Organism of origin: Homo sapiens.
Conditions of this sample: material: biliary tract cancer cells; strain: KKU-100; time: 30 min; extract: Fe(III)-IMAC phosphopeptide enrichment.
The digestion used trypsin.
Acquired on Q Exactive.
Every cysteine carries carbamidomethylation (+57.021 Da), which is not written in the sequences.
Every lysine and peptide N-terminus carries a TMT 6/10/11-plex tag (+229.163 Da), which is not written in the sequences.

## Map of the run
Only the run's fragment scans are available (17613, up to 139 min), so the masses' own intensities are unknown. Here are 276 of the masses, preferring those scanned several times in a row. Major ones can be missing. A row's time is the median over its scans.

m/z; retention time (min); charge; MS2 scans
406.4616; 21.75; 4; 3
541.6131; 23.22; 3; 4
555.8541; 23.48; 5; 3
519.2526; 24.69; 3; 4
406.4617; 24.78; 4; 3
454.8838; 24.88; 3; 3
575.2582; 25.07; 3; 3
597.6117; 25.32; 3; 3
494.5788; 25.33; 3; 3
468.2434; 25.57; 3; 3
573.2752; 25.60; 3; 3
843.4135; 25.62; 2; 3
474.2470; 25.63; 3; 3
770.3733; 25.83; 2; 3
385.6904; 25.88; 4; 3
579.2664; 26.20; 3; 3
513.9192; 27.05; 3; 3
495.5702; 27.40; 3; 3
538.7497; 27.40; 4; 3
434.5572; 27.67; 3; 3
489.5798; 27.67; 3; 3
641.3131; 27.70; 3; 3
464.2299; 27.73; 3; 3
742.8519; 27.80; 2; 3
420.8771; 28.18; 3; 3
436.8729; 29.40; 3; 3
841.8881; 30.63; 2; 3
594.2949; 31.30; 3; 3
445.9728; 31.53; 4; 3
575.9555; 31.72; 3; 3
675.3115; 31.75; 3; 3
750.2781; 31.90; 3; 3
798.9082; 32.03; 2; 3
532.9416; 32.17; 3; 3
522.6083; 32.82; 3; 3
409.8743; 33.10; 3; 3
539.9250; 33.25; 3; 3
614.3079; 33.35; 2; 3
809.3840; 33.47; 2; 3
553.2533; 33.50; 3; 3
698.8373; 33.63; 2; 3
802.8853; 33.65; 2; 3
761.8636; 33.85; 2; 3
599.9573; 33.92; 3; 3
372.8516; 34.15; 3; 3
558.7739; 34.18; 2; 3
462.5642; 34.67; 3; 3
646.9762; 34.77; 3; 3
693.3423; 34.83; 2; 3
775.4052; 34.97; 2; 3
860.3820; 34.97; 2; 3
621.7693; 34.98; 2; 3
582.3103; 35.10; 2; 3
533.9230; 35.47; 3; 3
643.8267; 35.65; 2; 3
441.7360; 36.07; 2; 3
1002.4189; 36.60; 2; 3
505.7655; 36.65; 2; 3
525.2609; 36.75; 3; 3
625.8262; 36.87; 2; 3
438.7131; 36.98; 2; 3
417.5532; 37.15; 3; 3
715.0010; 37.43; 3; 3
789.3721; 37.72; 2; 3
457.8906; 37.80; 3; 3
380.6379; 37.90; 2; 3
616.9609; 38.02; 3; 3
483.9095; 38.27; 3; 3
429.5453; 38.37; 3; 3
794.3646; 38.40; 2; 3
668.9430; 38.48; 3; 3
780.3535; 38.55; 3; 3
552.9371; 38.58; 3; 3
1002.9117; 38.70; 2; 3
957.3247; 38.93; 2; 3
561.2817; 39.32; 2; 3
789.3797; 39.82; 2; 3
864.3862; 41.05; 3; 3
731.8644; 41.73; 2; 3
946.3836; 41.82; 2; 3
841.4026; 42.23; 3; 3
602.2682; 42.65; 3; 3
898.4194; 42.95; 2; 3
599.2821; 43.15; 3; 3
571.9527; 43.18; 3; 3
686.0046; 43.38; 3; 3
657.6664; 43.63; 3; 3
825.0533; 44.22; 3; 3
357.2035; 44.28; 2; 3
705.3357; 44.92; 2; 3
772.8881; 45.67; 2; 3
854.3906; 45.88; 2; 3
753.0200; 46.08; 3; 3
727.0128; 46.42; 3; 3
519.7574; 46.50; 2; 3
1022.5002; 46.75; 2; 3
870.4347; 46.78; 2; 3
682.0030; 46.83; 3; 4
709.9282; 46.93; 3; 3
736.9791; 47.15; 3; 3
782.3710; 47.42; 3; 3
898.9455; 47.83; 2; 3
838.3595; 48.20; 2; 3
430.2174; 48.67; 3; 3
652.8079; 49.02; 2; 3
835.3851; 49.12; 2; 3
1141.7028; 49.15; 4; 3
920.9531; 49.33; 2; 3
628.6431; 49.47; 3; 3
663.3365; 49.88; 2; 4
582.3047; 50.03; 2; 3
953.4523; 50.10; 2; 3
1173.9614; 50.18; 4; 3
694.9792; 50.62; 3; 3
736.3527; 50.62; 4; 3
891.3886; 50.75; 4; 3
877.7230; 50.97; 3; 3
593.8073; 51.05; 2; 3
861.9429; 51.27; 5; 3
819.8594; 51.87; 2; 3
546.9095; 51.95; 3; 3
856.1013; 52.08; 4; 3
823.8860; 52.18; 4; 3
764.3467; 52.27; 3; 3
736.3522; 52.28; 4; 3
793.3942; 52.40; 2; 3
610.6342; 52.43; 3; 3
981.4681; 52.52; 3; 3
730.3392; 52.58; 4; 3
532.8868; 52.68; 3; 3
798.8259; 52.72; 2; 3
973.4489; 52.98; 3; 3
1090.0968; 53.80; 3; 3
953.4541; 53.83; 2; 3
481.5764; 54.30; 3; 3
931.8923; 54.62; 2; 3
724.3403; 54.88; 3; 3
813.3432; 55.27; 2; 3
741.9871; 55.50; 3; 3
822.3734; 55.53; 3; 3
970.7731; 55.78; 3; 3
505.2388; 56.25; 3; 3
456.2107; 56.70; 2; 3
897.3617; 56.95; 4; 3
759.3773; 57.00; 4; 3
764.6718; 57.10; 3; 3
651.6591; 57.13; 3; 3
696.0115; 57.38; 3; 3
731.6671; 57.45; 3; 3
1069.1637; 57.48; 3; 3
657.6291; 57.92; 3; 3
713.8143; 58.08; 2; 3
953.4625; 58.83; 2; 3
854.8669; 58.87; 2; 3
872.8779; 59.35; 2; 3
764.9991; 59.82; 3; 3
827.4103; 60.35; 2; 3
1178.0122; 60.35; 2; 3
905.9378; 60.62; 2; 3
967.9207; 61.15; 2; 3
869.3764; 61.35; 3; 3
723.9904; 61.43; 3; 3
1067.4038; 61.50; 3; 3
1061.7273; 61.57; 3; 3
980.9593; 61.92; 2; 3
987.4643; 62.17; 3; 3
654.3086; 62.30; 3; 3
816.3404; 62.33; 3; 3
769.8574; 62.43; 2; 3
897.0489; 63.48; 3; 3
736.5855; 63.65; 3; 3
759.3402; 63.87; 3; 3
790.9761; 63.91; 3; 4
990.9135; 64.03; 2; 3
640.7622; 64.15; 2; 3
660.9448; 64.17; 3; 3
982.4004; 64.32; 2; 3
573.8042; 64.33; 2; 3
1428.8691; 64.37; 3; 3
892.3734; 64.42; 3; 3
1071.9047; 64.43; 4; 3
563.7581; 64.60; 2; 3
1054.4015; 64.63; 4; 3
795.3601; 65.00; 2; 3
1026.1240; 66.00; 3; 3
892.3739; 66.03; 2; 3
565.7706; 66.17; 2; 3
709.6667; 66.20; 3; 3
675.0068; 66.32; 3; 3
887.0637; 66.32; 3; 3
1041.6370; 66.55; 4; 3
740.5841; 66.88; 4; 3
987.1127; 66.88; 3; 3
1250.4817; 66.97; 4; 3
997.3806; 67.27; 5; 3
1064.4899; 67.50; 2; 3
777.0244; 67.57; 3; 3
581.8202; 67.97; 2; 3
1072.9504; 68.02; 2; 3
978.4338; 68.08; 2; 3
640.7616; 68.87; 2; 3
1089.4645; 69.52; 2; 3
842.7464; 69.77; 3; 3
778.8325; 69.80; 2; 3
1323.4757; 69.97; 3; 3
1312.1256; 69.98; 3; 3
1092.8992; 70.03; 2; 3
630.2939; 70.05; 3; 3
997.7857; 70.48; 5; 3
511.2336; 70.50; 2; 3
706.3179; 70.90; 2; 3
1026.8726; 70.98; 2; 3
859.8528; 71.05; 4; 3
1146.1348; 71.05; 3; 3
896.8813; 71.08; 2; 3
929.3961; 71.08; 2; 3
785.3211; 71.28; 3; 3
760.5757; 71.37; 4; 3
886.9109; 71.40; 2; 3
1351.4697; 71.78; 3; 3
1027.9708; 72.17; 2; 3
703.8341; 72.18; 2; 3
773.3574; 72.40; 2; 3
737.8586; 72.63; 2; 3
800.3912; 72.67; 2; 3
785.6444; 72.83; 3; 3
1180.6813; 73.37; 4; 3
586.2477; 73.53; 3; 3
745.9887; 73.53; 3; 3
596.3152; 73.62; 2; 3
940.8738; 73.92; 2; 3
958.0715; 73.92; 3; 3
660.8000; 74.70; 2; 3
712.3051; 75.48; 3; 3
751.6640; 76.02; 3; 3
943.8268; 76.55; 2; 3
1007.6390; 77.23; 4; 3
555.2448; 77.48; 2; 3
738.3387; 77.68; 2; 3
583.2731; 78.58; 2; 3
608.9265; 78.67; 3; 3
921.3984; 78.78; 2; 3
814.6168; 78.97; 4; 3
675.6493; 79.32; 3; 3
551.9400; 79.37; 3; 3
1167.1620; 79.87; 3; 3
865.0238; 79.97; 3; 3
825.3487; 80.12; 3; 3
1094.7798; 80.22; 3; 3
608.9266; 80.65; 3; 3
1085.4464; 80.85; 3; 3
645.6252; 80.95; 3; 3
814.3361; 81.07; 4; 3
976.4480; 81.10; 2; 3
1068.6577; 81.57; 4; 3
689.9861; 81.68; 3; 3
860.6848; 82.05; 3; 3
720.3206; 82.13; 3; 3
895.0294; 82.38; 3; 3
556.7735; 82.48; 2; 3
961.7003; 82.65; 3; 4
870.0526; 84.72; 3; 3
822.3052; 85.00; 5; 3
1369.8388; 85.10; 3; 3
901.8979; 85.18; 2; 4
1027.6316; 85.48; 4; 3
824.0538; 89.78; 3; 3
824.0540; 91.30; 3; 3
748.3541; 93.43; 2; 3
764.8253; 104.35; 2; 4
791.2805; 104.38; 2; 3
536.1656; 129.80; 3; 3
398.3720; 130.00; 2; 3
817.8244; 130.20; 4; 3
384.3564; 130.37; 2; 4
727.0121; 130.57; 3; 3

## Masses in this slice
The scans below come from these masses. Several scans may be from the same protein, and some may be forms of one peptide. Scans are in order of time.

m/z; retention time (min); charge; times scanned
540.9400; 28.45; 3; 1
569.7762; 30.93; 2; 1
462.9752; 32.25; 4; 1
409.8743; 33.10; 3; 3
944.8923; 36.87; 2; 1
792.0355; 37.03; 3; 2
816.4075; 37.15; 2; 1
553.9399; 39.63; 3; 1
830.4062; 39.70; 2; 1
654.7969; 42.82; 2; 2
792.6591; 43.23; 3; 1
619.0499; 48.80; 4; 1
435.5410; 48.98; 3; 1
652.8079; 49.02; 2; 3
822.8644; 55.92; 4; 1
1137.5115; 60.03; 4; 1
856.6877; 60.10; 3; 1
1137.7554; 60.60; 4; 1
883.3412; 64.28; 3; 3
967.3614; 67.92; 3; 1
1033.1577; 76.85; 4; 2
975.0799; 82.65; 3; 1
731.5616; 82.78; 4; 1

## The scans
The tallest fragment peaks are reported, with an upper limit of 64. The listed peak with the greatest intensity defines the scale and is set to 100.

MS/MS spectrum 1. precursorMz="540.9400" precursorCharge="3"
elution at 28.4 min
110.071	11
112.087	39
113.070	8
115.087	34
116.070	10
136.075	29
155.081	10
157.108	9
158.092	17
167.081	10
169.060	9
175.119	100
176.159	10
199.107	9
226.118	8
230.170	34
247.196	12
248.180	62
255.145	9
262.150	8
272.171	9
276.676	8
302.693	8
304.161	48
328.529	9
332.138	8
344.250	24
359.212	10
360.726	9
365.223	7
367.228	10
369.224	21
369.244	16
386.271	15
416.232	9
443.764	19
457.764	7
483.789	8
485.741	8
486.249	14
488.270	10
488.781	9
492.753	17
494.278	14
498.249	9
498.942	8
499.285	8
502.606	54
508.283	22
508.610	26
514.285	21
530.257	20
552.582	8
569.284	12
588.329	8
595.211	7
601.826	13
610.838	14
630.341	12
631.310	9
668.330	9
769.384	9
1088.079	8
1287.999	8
Best candidate: RPS(+79.97)PSRTPEER, probability 0.99
Source protein: Nuclear factor related to kappa-B-binding protein (NFRKB, Q6P4R8)
Peak annotations: 112.087 R-NH3 immonium, 157.108 y1-H2O, 158.092 y1-NH3, 175.119 y1, 230.170 cleaved tag, 276.676 b3-H3PO4 2+, 304.161 y2, 386.271 b1, 486.249 y8 2+, 508.283 parent-H3PO4 3+, 530.257 y4, 569.284 y10-H3PO4 2+, 631.310 y5

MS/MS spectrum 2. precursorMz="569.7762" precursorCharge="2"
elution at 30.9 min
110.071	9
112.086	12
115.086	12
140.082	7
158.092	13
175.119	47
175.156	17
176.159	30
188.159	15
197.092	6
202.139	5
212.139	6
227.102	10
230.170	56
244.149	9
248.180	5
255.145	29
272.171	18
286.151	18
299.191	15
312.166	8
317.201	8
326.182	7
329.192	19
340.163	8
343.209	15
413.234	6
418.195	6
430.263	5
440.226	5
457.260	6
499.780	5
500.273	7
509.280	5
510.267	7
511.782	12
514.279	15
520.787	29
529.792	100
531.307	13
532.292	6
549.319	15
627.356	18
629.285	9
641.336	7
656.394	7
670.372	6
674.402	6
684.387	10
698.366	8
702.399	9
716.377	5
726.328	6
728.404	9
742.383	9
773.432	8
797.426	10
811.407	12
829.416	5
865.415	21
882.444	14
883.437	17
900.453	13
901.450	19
Best candidate: S(+79.97)EVGGGAPR, probability 0.99
Source protein: Putative postmeiotic segregation increased 2-like protein 1 (PMS2P1, A4D2B8)
Peak annotations: 112.086 R-NH3 immonium, 158.092 y1-NH3, 175.119 y1, 230.170 cleaved tag, 255.145 y2-NH3, 272.171 y2, 326.182 y3-NH3, 343.209 y3, 440.226 y5-NH3, 520.787 parent-H3PO4 2+, 698.366 b6-H3PO4, 742.383 y8

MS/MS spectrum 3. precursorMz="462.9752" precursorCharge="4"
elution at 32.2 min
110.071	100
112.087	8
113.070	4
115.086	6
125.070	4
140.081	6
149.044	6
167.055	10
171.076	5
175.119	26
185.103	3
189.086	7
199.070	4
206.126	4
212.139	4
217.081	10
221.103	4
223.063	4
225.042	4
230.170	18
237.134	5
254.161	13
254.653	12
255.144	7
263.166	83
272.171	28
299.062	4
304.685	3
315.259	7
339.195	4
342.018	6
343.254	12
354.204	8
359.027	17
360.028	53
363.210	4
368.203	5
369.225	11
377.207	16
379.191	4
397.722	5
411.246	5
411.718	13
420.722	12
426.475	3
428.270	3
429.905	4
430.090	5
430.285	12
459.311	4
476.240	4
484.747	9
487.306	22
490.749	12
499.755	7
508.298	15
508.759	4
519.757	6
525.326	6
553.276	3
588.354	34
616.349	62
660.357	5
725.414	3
Best candidate: LSGEHSESST(+79.97)PRPR, probability 0.85 / LSGEHS(+79.97)ESSTPRPR, probability 0.05 / LSGEHSES(+79.97)STPRPR, probability 0.05
These differ only in where the modification sits.
Source protein: Pogo transposable element with ZNF domain (POGZ, Q7Z3K3)
Peak annotations (top candidate): 110.071 H immonium, 112.087 R-NH3 immonium, 175.119 y1, 189.086 internal SE-CO, 199.070 internal SE-H2O, 206.126 y3-NH3 2+, 217.081 internal SE, 230.170 cleaved tag, 254.161 y2-H2O, 254.653 y4-NH3 2+, 255.144 y2-NH3, 263.166 y4 2+, 272.171 y2, 304.685 y5-H3PO4 2+, 315.259 a1, 343.254 b1, 368.203 b5-H2O 2+, 377.207 b5 2+, 411.246 y3-NH3, 411.718 b6-H2O 2+, 420.722 b6 2+, 428.270 y3, 430.285 b2, 459.311 a3, 476.240 b7-H2O 2+, 487.306 b3, 499.755 y9-H3PO4 2+, 508.298 y4-NH3, 519.757 b8-H2O 2+, 525.326 y4, 588.354 a4, 616.349 b4

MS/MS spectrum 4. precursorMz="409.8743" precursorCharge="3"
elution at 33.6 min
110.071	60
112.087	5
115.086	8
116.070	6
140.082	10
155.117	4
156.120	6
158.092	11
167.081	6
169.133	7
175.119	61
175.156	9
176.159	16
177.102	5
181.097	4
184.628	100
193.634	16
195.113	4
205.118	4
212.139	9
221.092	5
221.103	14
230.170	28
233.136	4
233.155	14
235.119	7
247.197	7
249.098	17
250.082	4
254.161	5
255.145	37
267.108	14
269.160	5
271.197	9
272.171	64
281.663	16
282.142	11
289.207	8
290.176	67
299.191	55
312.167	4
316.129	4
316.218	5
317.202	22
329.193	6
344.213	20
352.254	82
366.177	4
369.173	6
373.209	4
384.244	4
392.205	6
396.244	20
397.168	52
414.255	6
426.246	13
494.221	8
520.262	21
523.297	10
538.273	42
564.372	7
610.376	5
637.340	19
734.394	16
Best candidate: S(+79.97)PPVEHPR, probability 0.99
Source protein: Proline and serine-rich protein 2 (PROSER2, Q86WR7)
Peak annotations: 110.071 H immonium, 112.087 R-NH3 immonium, 158.092 y1-NH3, 175.119 y1, 205.118 y3 2+, 230.170 cleaved tag, 254.161 y2-H2O, 255.145 y2-NH3, 272.171 y2, 366.177 internal VEH, 369.173 a1, 392.205 y3-NH3, 396.244 b2-H3PO4, 397.168 b1, 494.221 b2, 520.262 y4-H2O, 538.273 y4, 637.340 y5, 734.394 y6

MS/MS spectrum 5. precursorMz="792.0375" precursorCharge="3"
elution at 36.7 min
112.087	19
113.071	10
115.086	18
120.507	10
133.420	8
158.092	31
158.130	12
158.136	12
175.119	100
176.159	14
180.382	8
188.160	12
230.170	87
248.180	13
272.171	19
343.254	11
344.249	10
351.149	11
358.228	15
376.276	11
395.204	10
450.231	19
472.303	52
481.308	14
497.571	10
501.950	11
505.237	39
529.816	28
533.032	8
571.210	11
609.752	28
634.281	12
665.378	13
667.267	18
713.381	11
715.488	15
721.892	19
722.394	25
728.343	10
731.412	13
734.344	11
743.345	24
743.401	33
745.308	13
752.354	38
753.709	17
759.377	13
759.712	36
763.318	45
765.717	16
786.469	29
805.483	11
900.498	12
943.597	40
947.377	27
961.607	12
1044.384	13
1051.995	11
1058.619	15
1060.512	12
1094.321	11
Best candidate: QKIDDRDS(+79.97)DEEGASDR, probability 0.99
Source protein: ATP-dependent RNA helicase DDX54 (DDX54, Q8TDD1)
Peak annotations: 112.087 R-NH3 immonium, 158.092 y1-NH3, 175.119 y1, 230.170 cleaved tag, 358.228 b1, 472.303 b4 2+, 505.237 y5, 529.816 b5 2+, 609.752 y11-H3PO4 2+, 634.281 y6, 665.378 b7 2+, 667.267 y12-H3PO4 2+, 715.488 b2, 745.308 y7-H2O, 759.377 parent-H3PO4 3+, 763.318 y7, 943.597 b4, 947.377 y9-H3PO4, 1058.619 b5

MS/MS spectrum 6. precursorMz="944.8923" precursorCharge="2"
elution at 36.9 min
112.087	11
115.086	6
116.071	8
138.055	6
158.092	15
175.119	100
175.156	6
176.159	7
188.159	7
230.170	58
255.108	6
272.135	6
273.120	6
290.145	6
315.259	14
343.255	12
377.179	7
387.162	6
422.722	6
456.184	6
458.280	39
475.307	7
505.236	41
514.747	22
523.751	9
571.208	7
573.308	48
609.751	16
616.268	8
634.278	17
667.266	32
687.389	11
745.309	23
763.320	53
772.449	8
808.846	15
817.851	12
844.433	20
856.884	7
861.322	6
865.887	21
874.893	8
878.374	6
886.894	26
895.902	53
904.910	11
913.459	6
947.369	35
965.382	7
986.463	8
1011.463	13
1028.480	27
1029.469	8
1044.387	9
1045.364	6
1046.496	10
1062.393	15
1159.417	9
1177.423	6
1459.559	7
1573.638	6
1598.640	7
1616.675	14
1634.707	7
Against scan 5, this peptide measures about 485.32 Da lighter. The peaks in common include that scan's y1, y5, y6 and y7. Moved by the same mass: scan 5's b4 to 458.280 (b2 here), b5 to 573.308 (b3 here).
Best candidate: IDDRDS(+79.97)DEEGASDR, probability 0.99
Source protein: ATP-dependent RNA helicase DDX54 (DDX54, Q8TDD1)
Peak annotations: 112.087 R-NH3 immonium, 158.092 y1-NH3, 175.119 y1, 230.170 cleaved tag, 272.135 y2-H2O, 273.120 y2-NH3, 290.145 y2, 315.259 a1, 343.255 b1, 377.179 y3, 387.162 internal DDR, 458.280 b2, 505.236 y5, 514.747 b7-H3PO4 2+, 573.308 b3, 609.751 y11-H3PO4 2+, 616.268 y6-H2O, 634.278 y6, 667.266 y12-H3PO4 2+, 745.309 y7-H2O, 763.320 y7, 808.846 b13-H3PO4 2+, 844.433 b5, 861.322 y8-NH3, 895.902 parent-H3PO4 2+, 913.459 b6-H3PO4, 947.369 y9-H3PO4, 1028.480 b7-H3PO4, 1062.393 y10-H3PO4, 1616.675 b13-H3PO4

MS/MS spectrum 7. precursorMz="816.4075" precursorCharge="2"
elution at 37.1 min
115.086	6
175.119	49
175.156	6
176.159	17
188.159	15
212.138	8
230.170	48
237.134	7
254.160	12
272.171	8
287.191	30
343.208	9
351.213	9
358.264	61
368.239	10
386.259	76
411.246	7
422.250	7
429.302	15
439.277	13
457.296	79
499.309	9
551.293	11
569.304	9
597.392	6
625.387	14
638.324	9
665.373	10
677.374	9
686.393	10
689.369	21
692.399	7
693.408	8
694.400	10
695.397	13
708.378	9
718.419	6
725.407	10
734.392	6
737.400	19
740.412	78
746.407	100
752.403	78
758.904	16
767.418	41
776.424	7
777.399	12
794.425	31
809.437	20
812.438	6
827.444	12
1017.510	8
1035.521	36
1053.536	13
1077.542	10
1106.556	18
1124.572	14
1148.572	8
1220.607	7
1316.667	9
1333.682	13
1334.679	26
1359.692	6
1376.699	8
Best candidate: GVAPADS(+79.97)PEAPRR, probability 0.99
Source protein: Ankyrin repeat and IBR domain-containing protein 1 (ANKIB1, Q9P2G1)
Peak annotations: 175.119 y1, 230.170 cleaved tag, 254.160 internal PR, 287.191 b1, 358.264 a2, 386.259 b2, 411.246 y3-NH3, 429.302 a3, 457.296 b3, 499.309 y4, 551.293 internal PEAPR, 597.392 a5, 625.387 b5, 708.378 y6-NH3, 725.407 y6, 740.412 b6, 767.418 parent-H3PO4 2+, 794.425 y7-H3PO4, 809.437 b7-H3PO4, 1035.521 b9-H3PO4, 1077.542 y10-H3PO4, 1106.556 b10-H3PO4, 1148.572 y11-H3PO4

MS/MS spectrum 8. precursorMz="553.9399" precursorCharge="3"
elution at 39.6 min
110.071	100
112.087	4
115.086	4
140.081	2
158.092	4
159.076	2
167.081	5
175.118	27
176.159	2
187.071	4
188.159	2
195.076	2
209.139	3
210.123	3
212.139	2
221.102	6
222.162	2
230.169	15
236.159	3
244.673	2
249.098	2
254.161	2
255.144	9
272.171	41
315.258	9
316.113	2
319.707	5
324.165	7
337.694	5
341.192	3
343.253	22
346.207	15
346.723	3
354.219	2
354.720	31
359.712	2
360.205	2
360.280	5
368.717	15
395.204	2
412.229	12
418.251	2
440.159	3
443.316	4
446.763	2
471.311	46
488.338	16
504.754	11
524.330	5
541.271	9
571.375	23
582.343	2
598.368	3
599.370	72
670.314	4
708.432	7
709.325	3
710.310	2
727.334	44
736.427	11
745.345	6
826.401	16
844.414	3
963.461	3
Best candidate: IQQHVGEEAS(+79.97)PR, probability 0.99
Source protein: Rho guanine nucleotide exchange factor 40 (ARHGEF40, Q8TER5)
Peak annotations: 110.071 H immonium, 112.087 R-NH3 immonium, 158.092 y1-NH3, 159.076 internal GE-CO, 175.118 y1, 187.071 internal GE, 230.169 cleaved tag, 254.161 y2-H2O, 255.144 y2-NH3, 272.171 y2, 315.258 a1, 316.113 internal GEE, 341.192 y3-H3PO4, 343.253 b1, 359.712 b4-H2O 2+, 360.205 b4-NH3 2+, 368.717 b4 2+, 412.229 y4-H3PO4, 418.251 b5 2+, 443.316 a2, 446.763 b6 2+, 471.311 b2, 541.271 y5-H3PO4, 571.375 a3, 582.343 b3-NH3, 599.370 b3, 670.314 y6-H3PO4, 708.432 a4, 727.334 y7-H3PO4, 736.427 b4, 826.401 y8-H3PO4, 963.461 y9-H3PO4

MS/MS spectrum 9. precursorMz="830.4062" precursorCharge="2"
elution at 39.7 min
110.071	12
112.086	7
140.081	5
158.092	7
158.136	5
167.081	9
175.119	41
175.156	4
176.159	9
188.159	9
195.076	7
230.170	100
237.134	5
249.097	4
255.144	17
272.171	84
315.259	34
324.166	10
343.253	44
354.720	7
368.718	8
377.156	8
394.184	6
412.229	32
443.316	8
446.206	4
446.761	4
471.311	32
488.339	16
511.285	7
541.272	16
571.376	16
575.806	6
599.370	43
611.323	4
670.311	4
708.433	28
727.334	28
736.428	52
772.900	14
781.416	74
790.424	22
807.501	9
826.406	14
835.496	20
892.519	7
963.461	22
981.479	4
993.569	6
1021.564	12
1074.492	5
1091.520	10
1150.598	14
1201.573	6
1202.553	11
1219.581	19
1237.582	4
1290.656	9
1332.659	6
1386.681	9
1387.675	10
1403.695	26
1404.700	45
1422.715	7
Same neutral mass as scan 8, at another charge and at about the same time. The peaks in common include scan 8's b1, b2, b3, b4, b6 2+, y1 and y2.
Best candidate: IQQHVGEEAS(+79.97)PR, probability 0.99
Source protein: Rho guanine nucleotide exchange factor 40 (ARHGEF40, Q8TER5)
Peak annotations: 110.071 H immonium, 112.086 R-NH3 immonium, 158.092 y1-NH3, 175.119 y1, 230.170 cleaved tag, 237.134 internal HV, 255.144 y2-NH3, 272.171 y2, 315.259 a1, 343.253 b1, 394.184 internal QQH, 412.229 y4-H3PO4, 443.316 a2, 446.761 b6 2+, 471.311 b2, 511.285 b7 2+, 541.272 y5-H3PO4, 571.376 a3, 575.806 b8 2+, 599.370 b3, 611.323 b9 2+, 670.311 y6-H3PO4, 708.433 a4, 727.334 y7-H3PO4, 736.428 b4, 781.416 parent-H3PO4 2+, 807.501 a5, 826.406 y8-H3PO4, 835.496 b5, 892.519 b6, 963.461 y9-H3PO4, 993.569 a7, 1021.564 b7, 1091.520 y10-H3PO4, 1150.598 b8, 1219.581 y11-H3PO4, 1290.656 b10-H3PO4

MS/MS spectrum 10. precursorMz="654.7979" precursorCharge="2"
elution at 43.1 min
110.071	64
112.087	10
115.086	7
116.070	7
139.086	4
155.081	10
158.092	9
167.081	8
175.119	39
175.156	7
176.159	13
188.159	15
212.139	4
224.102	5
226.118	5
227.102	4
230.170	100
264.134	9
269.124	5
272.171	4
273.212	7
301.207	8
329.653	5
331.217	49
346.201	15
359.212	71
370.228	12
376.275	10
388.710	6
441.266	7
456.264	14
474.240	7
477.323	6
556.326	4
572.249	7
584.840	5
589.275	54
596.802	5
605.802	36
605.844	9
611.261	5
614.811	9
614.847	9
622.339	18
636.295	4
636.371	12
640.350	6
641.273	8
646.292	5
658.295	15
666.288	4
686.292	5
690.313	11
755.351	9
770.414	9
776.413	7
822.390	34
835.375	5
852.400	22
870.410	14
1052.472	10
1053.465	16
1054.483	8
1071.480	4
Best candidate: EPPS(+79.97)PGMER, probability 0.99
Source protein: Ribosomal RNA processing protein 1 homolog A (RRP1, P56182)
Peak annotations: 112.087 R-NH3 immonium, 158.092 y1-NH3, 175.119 y1, 230.170 cleaved tag, 329.653 y6-H3PO4 2+, 331.217 a1, 359.212 b1, 456.264 b2, 572.249 y5-NH3, 589.275 y5, 605.802 parent-H3PO4 2+, 622.339 b4-H3PO4, 646.292 parent-NH3 2+, 658.295 y6-H3PO4, 755.351 y7-H3PO4, 776.413 b6-H3PO4, 852.400 y8-H3PO4

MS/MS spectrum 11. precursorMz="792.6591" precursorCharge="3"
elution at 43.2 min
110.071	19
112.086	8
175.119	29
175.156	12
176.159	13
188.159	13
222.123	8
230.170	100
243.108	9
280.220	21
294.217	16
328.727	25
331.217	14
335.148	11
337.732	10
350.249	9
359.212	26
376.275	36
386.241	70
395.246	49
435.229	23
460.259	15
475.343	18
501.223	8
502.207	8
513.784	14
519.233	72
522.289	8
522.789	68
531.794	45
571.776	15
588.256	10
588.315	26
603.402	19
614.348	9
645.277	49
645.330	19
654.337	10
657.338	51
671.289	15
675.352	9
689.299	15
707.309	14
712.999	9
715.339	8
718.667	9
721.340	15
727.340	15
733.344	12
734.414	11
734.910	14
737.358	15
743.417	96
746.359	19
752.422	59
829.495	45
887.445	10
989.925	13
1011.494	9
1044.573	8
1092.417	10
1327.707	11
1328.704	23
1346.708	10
Best candidate: KS(+79.97)DASDMNSDTS(+79.97)PSCR, probability 0.90
Source protein: Proline and serine-rich protein 2 (PROSER2, Q86WR7)
Peak annotations: 112.086 R-NH3 immonium, 175.119 y1, 230.170 cleaved tag, 294.217 b1 2+, 328.727 b2-H3PO4 2+, 335.148 y2, 386.241 b3-H3PO4 2+, 435.229 b3 2+, 501.223 y4-H2O, 502.207 y4-NH3, 519.233 y4, 522.789 b6-H3PO4 2+, 571.776 b6 2+, 588.256 y5-H3PO4, 645.330 b8-H3PO4 2+, 689.299 y6-H3PO4, 746.359 b10-H3PO4 2+, 1044.573 b6-H3PO4, 1092.417 b15-H2O 2+

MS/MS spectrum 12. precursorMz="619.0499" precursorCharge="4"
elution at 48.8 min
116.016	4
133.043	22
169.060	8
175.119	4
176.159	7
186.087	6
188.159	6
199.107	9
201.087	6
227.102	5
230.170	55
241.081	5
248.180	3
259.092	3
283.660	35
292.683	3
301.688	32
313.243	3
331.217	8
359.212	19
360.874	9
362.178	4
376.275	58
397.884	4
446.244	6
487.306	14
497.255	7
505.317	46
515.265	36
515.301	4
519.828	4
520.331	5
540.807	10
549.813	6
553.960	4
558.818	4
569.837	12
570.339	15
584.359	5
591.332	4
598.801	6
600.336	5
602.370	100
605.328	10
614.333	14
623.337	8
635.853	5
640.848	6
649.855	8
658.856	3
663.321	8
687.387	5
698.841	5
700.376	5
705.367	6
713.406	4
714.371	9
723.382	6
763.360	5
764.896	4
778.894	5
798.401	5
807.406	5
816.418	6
Best candidate: ESS(+79.97)PEKEAEEGCPEK, probability 0.98
Source protein: 17S U2 SnRNP complex component HTATSF1 (HTATSF1, O43719)
Peak annotations: 133.043 C(cam) immonium, 199.107 internal PE-CO, 201.087 internal EA, 227.102 internal PE, 230.170 cleaved tag, 241.081 internal EE-H2O, 259.092 internal EE, 292.683 y3-H2O 2+, 301.688 y3 2+, 331.217 a1, 359.212 b1, 376.275 y1, 446.244 b2, 487.306 y2-H2O, 505.317 y2, 515.265 b3-H3PO4, 549.813 b6-H3PO4 2+, 584.359 y3-H2O, 598.801 b6 2+, 602.370 y3, 614.333 b7-H3PO4 2+, 649.855 b8-H3PO4 2+, 663.321 b7 2+, 687.387 internal EKEA, 698.841 b8 2+, 713.406 internal PEKE, 714.371 b9-H3PO4 2+, 763.360 b9 2+, 778.894 b10-H3PO4 2+, 807.406 b11-H3PO4 2+

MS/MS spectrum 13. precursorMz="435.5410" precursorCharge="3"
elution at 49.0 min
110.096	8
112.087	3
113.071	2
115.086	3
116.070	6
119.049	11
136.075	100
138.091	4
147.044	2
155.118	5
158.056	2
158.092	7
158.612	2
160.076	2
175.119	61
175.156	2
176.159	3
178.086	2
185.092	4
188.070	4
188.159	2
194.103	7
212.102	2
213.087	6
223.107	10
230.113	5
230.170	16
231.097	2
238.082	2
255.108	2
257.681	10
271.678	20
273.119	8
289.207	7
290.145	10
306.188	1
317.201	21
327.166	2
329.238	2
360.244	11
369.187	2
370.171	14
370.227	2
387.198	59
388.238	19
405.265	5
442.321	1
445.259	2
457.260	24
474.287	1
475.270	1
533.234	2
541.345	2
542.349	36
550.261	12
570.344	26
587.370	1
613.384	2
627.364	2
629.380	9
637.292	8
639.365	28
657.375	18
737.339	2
Best candidate: SAS(+79.97)LSYPDR, probability 0.90 / SASLS(+79.97)YPDR, probability 0.05
These differ only in where the modification sits.
Source protein: Metal transporter CNNM4 (CNNM4, Q6P4Q7)
Peak annotations (top candidate): 112.087 R-NH3 immonium, 136.075 Y immonium, 158.092 y1-NH3, 175.119 y1, 185.092 internal PD-CO, 194.103 y3 2+, 213.087 internal PD, 230.170 cleaved tag, 273.119 y2-NH3, 289.207 a1, 290.145 y2, 317.201 b1, 360.244 a2, 369.187 y3-H2O, 370.171 y3-NH3, 370.227 b2-H2O, 387.198 y3, 388.238 b2, 457.260 b3-H3PO4, 533.234 y4-NH3, 550.261 y4, 570.344 b4-H3PO4, 637.292 y5, 657.375 b5-H3PO4, 737.339 b5-H2O

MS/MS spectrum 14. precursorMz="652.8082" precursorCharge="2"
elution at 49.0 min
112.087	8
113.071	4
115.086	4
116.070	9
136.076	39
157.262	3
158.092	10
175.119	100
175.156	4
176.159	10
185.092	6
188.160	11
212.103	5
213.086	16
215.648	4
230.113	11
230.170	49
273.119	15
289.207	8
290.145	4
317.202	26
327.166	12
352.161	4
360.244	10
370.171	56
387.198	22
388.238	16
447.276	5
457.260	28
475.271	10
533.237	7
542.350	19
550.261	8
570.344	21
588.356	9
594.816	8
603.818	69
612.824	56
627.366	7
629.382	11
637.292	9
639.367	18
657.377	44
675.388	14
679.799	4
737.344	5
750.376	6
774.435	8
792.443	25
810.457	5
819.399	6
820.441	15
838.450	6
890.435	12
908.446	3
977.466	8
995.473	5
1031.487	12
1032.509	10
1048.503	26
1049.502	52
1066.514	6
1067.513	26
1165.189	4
The same neutral mass as scan 13, in a different charge state and at about the same time. Recurring here: scan 13's b1, b2, y1, y2, y3, y4 and y5.
Best candidate: SAS(+79.97)LSYPDR, probability 0.95
Source protein: Metal transporter CNNM4 (CNNM4, Q6P4Q7)
Peak annotations: 112.087 R-NH3 immonium, 136.076 Y immonium, 158.092 y1-NH3, 175.119 y1, 185.092 internal PD-CO, 213.086 internal PD, 230.170 cleaved tag, 273.119 y2-NH3, 289.207 a1, 290.145 y2, 317.202 b1, 360.244 a2, 370.171 y3-NH3, 387.198 y3, 388.238 b2, 457.260 b3-H3PO4, 533.237 y4-NH3, 550.261 y4, 570.344 b4-H3PO4, 603.818 parent-H3PO4 2+, 637.292 y5, 657.377 b5-H3PO4, 737.344 b5-H2O, 750.376 y6, 819.399 y7-H3PO4, 820.441 b6-H3PO4, 890.435 y8-H3PO4, 1032.509 b8-H3PO4

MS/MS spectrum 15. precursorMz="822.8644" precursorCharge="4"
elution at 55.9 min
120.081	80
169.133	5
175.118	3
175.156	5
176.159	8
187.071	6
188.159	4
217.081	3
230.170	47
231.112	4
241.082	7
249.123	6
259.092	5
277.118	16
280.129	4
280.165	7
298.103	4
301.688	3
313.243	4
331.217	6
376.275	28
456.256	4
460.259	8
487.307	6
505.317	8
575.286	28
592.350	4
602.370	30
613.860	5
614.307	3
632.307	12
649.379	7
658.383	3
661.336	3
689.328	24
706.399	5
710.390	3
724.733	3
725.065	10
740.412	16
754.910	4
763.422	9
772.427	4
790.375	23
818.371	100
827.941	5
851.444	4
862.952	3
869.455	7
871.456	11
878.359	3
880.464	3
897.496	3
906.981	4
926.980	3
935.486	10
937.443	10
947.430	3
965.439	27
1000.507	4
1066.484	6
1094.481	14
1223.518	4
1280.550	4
Best candidate: TEDGGEFEEGAS(+79.97)ENNAKESS(+79.97)PEK, probability 0.75 / TEDGGEFEEGAS(+79.97)ENNAKES(+79.97)SPEK, probability 0.20
These differ only in where the modification sits.
Source protein: 17S U2 SnRNP complex component HTATSF1 (HTATSF1, O43719)
Peak annotations (top candidate): 120.081 F immonium, 187.071 internal GE, 217.081 internal ES, 230.170 cleaved tag, 241.082 internal EE-H2O, 249.123 internal EF-CO, 259.092 internal EE, 277.118 internal EF, 301.688 y3 2+, 331.217 b1, 376.275 y1, 460.259 b2, 487.307 y2-H2O, 505.317 y2, 575.286 b3, 602.370 y3, 632.307 b4, 658.383 y8-H3PO4 2+, 661.336 a5, 689.328 b5, 772.427 y10-H3PO4 2+, 790.375 a6, 818.371 b6, 937.443 a7, 947.430 b7-H2O, 965.439 b7, 1066.484 a8, 1094.481 b8, 1223.518 b9, 1280.550 b10

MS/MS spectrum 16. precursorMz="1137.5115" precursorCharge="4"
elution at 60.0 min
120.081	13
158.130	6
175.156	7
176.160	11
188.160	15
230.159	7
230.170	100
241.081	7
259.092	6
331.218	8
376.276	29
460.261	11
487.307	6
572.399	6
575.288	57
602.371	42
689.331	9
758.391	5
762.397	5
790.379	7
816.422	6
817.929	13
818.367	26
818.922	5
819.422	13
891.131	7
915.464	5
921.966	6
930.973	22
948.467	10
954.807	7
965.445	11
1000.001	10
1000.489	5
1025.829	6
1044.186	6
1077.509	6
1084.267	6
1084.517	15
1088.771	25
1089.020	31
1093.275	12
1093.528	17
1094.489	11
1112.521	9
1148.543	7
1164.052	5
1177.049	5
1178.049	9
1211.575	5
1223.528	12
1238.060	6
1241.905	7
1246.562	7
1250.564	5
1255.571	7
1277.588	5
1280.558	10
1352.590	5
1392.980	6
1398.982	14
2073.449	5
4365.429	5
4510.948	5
Best candidate: TEDGGEFEEGASENNAKES(+79.97)S(+79.97)PEKEAEEGCPEK, probability 0.95 / TEDGGEFEEGAS(+79.97)ENNAKESS(+79.97)PEKEAEEGCPEK, probability 0.05
These differ only in where the modification sits.
Source protein: 17S U2 SnRNP complex component HTATSF1 (HTATSF1, O43719)
Peak annotations (top candidate): 120.081 F immonium, 230.170 cleaved tag, 241.081 internal EE-H2O, 259.092 internal EE, 331.218 b1, 376.276 y1, 460.261 b2, 487.307 y2-H2O, 575.288 b3, 602.371 y3, 689.331 b5, 762.397 y4, 790.379 a6, 817.929 y10 2+, 818.367 b6, 819.422 y5, 921.966 y12-H2O 2+, 930.973 y12 2+, 948.467 y6, 965.445 b7, 1077.509 y7, 1094.489 b8, 1112.521 b17 2+, 1148.543 y8, 1177.049 b18 2+, 1223.528 b9, 1277.588 y9, 1280.558 b10

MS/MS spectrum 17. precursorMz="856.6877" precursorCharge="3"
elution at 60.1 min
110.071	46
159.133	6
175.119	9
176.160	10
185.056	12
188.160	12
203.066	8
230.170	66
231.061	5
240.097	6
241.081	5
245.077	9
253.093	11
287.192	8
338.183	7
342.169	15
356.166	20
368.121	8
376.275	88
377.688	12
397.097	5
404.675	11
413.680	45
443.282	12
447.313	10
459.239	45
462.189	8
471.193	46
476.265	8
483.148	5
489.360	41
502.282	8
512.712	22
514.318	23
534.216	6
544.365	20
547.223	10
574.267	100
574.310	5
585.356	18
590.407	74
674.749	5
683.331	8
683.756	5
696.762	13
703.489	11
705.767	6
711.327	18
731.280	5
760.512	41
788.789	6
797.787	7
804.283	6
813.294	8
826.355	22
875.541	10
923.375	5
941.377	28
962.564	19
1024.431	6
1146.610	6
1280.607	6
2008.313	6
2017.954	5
Best candidate: GGDDHDDT(+79.97)SDS(+79.97)DSDGLTLK, probability 0.60 / GGDDHDDT(+79.97)S(+79.97)DSDSDGLTLK, probability 0.35
These differ only in where the modification sits.
Source protein: Death-inducer obliterator 1 (DIDO1, Q9BTC0)
Peak annotations (top candidate): 110.071 H immonium, 185.056 internal SD-H2O, 203.066 internal SD, 230.170 cleaved tag, 231.061 internal DD, 253.093 internal DH, 287.192 b1, 356.166 b5 2+, 368.121 internal DDH, 376.275 y1, 404.675 b6-H2O 2+, 413.680 b6 2+, 459.239 b3, 462.189 b7-H2O 2+, 471.193 b7 2+, 483.148 internal DDHD, 489.360 y2, 512.712 b8-H3PO4 2+, 574.267 b4, 590.407 y3, 683.331 a5, 703.489 y4, 711.327 b5, 760.512 y5, 826.355 b6, 875.541 y6, 923.375 b7-H2O, 941.377 b7, 962.564 y7, 1146.610 y9-H3PO4

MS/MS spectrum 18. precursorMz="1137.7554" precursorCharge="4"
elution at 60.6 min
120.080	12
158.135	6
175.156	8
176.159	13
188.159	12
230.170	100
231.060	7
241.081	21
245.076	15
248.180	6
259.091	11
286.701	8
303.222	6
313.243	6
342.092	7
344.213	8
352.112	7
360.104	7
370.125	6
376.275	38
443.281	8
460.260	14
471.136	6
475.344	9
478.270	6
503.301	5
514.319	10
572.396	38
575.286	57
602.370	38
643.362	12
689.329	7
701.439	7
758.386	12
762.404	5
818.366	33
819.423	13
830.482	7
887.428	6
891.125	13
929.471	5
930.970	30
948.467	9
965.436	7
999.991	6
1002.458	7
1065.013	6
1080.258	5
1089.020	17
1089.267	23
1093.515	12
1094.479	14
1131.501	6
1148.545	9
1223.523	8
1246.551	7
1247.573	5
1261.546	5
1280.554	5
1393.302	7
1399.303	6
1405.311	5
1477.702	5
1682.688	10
Best candidate: TEDGGEFEEGAS(+79.97)ENNAKESS(+79.97)PEKEAEEGCPEK at M+1, probability 0.30 / TEDGGEFEEGASENNAKES(+79.97)S(+79.97)PEKEAEEGCPEK at M+1, probability 0.25 / TEDGGEFEEGAS(+79.97)ENN(+0.98)AKESS(+79.97)PEKEAEEGCPEK, probability 0.20 / TEDGGEFEEGAS(+79.97)EN(+0.98)NAKESS(+79.97)PEKEAEEGCPEK, probability 0.20
Source protein: 17S U2 SnRNP complex component HTATSF1 (HTATSF1, O43719)
Peak annotations (top candidate): 120.080 F immonium, 230.170 cleaved tag, 303.222 a1, 376.275 y1, 460.260 b2, 575.286 b3, 602.370 y3, 689.329 b5, 762.404 y4, 818.366 b6, 819.423 y5, 930.970 y12 2+, 948.467 y6, 965.436 b7, 1094.479 b8, 1131.501 y8-NH3, 1148.545 y8, 1223.523 b9, 1280.554 b10

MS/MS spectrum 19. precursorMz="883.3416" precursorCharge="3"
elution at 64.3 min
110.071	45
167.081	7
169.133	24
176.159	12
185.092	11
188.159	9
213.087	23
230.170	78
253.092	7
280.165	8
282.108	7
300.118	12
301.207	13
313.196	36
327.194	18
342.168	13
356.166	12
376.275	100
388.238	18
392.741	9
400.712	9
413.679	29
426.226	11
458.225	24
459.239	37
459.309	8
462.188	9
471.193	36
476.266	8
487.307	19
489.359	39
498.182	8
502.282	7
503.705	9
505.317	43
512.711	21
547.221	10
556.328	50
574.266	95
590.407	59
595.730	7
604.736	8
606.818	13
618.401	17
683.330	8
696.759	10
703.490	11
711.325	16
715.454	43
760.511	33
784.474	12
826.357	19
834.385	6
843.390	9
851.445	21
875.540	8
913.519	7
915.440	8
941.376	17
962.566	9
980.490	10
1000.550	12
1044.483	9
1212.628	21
Best candidate: GGDDHDDT(+79.97)S(+79.97)DS(+79.97)DSDGLTLK, probability 0.70 / GGDDHDDT(+79.97)SDS(+79.97)DS(+79.97)DGLTLK, probability 0.15 / GGDDHDDT(+79.97)S(+79.97)DSDS(+79.97)DGLTLK, probability 0.10
These differ only in where the modification sits.
Source protein: Death-inducer obliterator 1 (DIDO1, Q9BTC0)
Peak annotations (top candidate): 110.071 H immonium, 230.170 cleaved tag, 253.092 internal DH, 356.166 b5 2+, 376.275 y1, 413.679 b6 2+, 459.239 b3, 462.188 b7-H2O 2+, 471.193 b7 2+, 489.359 y2, 512.711 b8-H3PO4 2+, 574.266 b4, 590.407 y3, 683.330 a5, 703.490 y4, 711.325 b5, 760.511 y5, 826.357 b6, 875.540 y6, 941.376 b7, 962.566 y7

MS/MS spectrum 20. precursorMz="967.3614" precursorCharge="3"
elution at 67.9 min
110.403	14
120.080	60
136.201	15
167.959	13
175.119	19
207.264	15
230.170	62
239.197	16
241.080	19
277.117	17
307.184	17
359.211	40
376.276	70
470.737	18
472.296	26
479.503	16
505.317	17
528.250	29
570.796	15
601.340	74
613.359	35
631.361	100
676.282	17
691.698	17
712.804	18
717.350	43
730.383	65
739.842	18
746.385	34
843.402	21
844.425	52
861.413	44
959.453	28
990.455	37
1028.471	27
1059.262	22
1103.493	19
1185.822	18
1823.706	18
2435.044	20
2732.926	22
Best candidate: ELEENDS(+79.97)ENS(+79.97)EFEDDGS(+79.97)EK, probability 0.95
Source protein: 17S U2 SnRNP complex component HTATSF1 (HTATSF1, O43719)
Peak annotations: 120.080 F immonium, 230.170 cleaved tag, 277.117 internal EF, 359.211 b1, 376.276 y1, 472.296 b2, 505.317 y2, 601.340 b3, 631.361 y4-H3PO4, 730.383 b4, 746.385 y5-H3PO4, 844.425 b5, 861.413 y6-H3PO4, 959.453 b6, 990.455 y7-H3PO4, 1028.471 b7-H3PO4

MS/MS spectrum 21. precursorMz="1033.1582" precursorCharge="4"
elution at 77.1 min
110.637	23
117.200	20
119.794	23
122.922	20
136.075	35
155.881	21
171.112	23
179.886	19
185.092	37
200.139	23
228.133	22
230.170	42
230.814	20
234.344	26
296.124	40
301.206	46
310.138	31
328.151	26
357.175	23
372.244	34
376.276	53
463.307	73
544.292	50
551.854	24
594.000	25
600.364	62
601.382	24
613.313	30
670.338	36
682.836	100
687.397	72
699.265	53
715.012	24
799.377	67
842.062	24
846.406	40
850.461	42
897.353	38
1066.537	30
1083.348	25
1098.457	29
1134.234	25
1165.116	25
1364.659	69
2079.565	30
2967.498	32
Best candidate: AAGDS(+79.97)GEDS(+79.97)DDS(+79.97)DYENLIDPTEPSNSEYSHSK, probability 0.45 / AAGDS(+79.97)GEDS(+79.97)DDSDY(+79.97)ENLIDPTEPSNSEYSHSK, probability 0.20 / AAGDS(+79.97)GEDSDDS(+79.97)DY(+79.97)ENLIDPTEPSNSEYSHSK, probability 0.20
These differ only in where the modification sits.
Source protein: BRISC complex subunit Abraxas 2 (ABRAXAS2, Q15018)
Peak annotations (top candidate): 136.075 Y immonium, 185.092 internal PS, 200.139 internal NL-CO, 228.133 internal NL, 230.170 cleaved tag, 301.206 b1, 310.138 internal PTE-H2O, 328.151 internal PTE, 357.175 internal ENL, 372.244 b2, 376.276 y1, 463.307 y2, 544.292 b4, 600.364 y3, 613.313 b5-H3PO4, 670.338 b6-H3PO4, 682.836 y10 2+, 687.397 y4, 799.377 b7-H3PO4, 846.406 y13 2+, 850.461 y5, 897.353 b7, 1066.537 y7, 1364.659 y10

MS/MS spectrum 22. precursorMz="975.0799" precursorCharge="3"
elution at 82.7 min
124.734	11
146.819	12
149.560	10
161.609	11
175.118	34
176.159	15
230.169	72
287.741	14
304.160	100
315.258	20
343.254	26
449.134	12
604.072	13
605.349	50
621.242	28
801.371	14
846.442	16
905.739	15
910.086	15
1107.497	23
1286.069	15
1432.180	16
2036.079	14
Best candidate: LFDEEEDS(+79.97)S(+79.97)EKLFDDSDER, probability 0.85 / another sequence or form, probability 0.15
Source protein: 17S U2 SnRNP complex component HTATSF1 (HTATSF1, O43719)
Peak annotations: 175.118 y1, 230.169 cleaved tag, 304.160 y2, 315.258 a1, 343.254 b1, 605.349 b3, 621.242 y5, 1107.497 b7

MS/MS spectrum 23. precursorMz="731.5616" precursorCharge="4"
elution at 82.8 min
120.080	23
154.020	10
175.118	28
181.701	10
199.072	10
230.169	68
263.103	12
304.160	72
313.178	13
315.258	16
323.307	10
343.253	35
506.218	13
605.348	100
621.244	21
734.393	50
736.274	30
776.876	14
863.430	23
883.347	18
Same neutral mass as scan 22, at another charge and at about the same time. Recurring here: that scan's b1, b3, y1, y2 and y5.
Best candidate: LFDEEEDS(+79.97)S(+79.97)EKLFDDSDER, probability 0.99
Source protein: 17S U2 SnRNP complex component HTATSF1 (HTATSF1, O43719)
Peak annotations: 120.080 F immonium, 175.118 y1, 230.169 cleaved tag, 263.103 internal FD, 304.160 y2, 315.258 a1, 343.253 b1, 506.218 y4, 605.348 b3, 621.244 y5, 734.393 b4, 736.274 y6, 863.430 b5, 883.347 y7

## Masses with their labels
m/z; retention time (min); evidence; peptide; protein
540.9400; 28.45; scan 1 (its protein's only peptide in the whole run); RPS(+79.97)PSRTPEER; NFRKB (rests on one peptide)
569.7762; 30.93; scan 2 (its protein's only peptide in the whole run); S(+79.97)EVGGGAPR; PMS2P1 (rests on one peptide)
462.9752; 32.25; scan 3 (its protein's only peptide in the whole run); LSGEHSESST(+79.97)PRPR (site uncertain); POGZ (rests on one peptide)
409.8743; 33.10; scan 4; S(+79.97)PPVEHPR; PROSER2
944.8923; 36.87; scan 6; IDDRDS(+79.97)DEEGASDR; DDX54
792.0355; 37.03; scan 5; QKIDDRDS(+79.97)DEEGASDR; DDX54
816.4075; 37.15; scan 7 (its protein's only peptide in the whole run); GVAPADS(+79.97)PEAPRR; ANKIB1 (rests on one peptide)
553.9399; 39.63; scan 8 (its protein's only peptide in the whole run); IQQHVGEEAS(+79.97)PR; ARHGEF40 (rests on one peptide)
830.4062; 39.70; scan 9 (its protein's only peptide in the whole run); IQQHVGEEAS(+79.97)PR; ARHGEF40 (rests on one peptide)
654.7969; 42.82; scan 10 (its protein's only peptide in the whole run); EPPS(+79.97)PGMER; RRP1 (rests on one peptide)
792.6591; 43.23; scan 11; KS(+79.97)DASDMNSDTS(+79.97)PSCR; PROSER2
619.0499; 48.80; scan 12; ESS(+79.97)PEKEAEEGCPEK; HTATSF1
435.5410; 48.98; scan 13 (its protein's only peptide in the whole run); SAS(+79.97)LSYPDR (site uncertain); CNNM4 (rests on one peptide)
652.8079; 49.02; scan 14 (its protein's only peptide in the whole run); SAS(+79.97)LSYPDR; CNNM4 (rests on one peptide)
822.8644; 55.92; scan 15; TEDGGEFEEGAS(+79.97)ENNAKESS(+79.97)PEK (site uncertain); HTATSF1
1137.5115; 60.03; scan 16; TEDGGEFEEGASENNAKES(+79.97)S(+79.97)PEKEAEEGCPEK (site uncertain); HTATSF1
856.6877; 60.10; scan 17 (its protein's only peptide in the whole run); GGDDHDDT(+79.97)SDS(+79.97)DSDGLTLK (site uncertain); DIDO1 (rests on one peptide)
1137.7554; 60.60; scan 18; TEDGGEFEEGAS(+79.97)ENNAKESS(+79.97)PEKEAEEGCPEK at M+1 (modification uncertain); HTATSF1
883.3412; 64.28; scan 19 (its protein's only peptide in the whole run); GGDDHDDT(+79.97)S(+79.97)DS(+79.97)DSDGLTLK (site uncertain); DIDO1 (rests on one peptide)
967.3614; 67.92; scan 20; ELEENDS(+79.97)ENS(+79.97)EFEDDGS(+79.97)EK; HTATSF1
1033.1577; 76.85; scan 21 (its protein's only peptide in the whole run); AAGDS(+79.97)GEDS(+79.97)DDS(+79.97)DYENLIDPTEPSNSEYSHSK (site uncertain); ABRAXAS2 (rests on one peptide)
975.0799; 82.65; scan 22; LFDEEEDS(+79.97)S(+79.97)EKLFDDSDER; HTATSF1
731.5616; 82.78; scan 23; LFDEEEDS(+79.97)S(+79.97)EKLFDDSDER; HTATSF1

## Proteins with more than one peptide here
- Scans 4 and 11: 2 peptides of Proline and serine-rich protein 2 (PROSER2, Q86WR7). These scans cover residues 7-22 and 179-186 of its 435 residues.
- Scans 5 and 6: 2 peptides of ATP-dependent RNA helicase DDX54 (DDX54, Q8TDD1). These scans cover residues 775-790 of its 881 residues.
- Scans 12, 15, 16, 18, 20, 22 and 23: 5 peptides of 17S U2 SnRNP complex component HTATSF1 (HTATSF1, O43719). These scans cover residues 434-465, 591-609 and 706-724 of its 755 residues.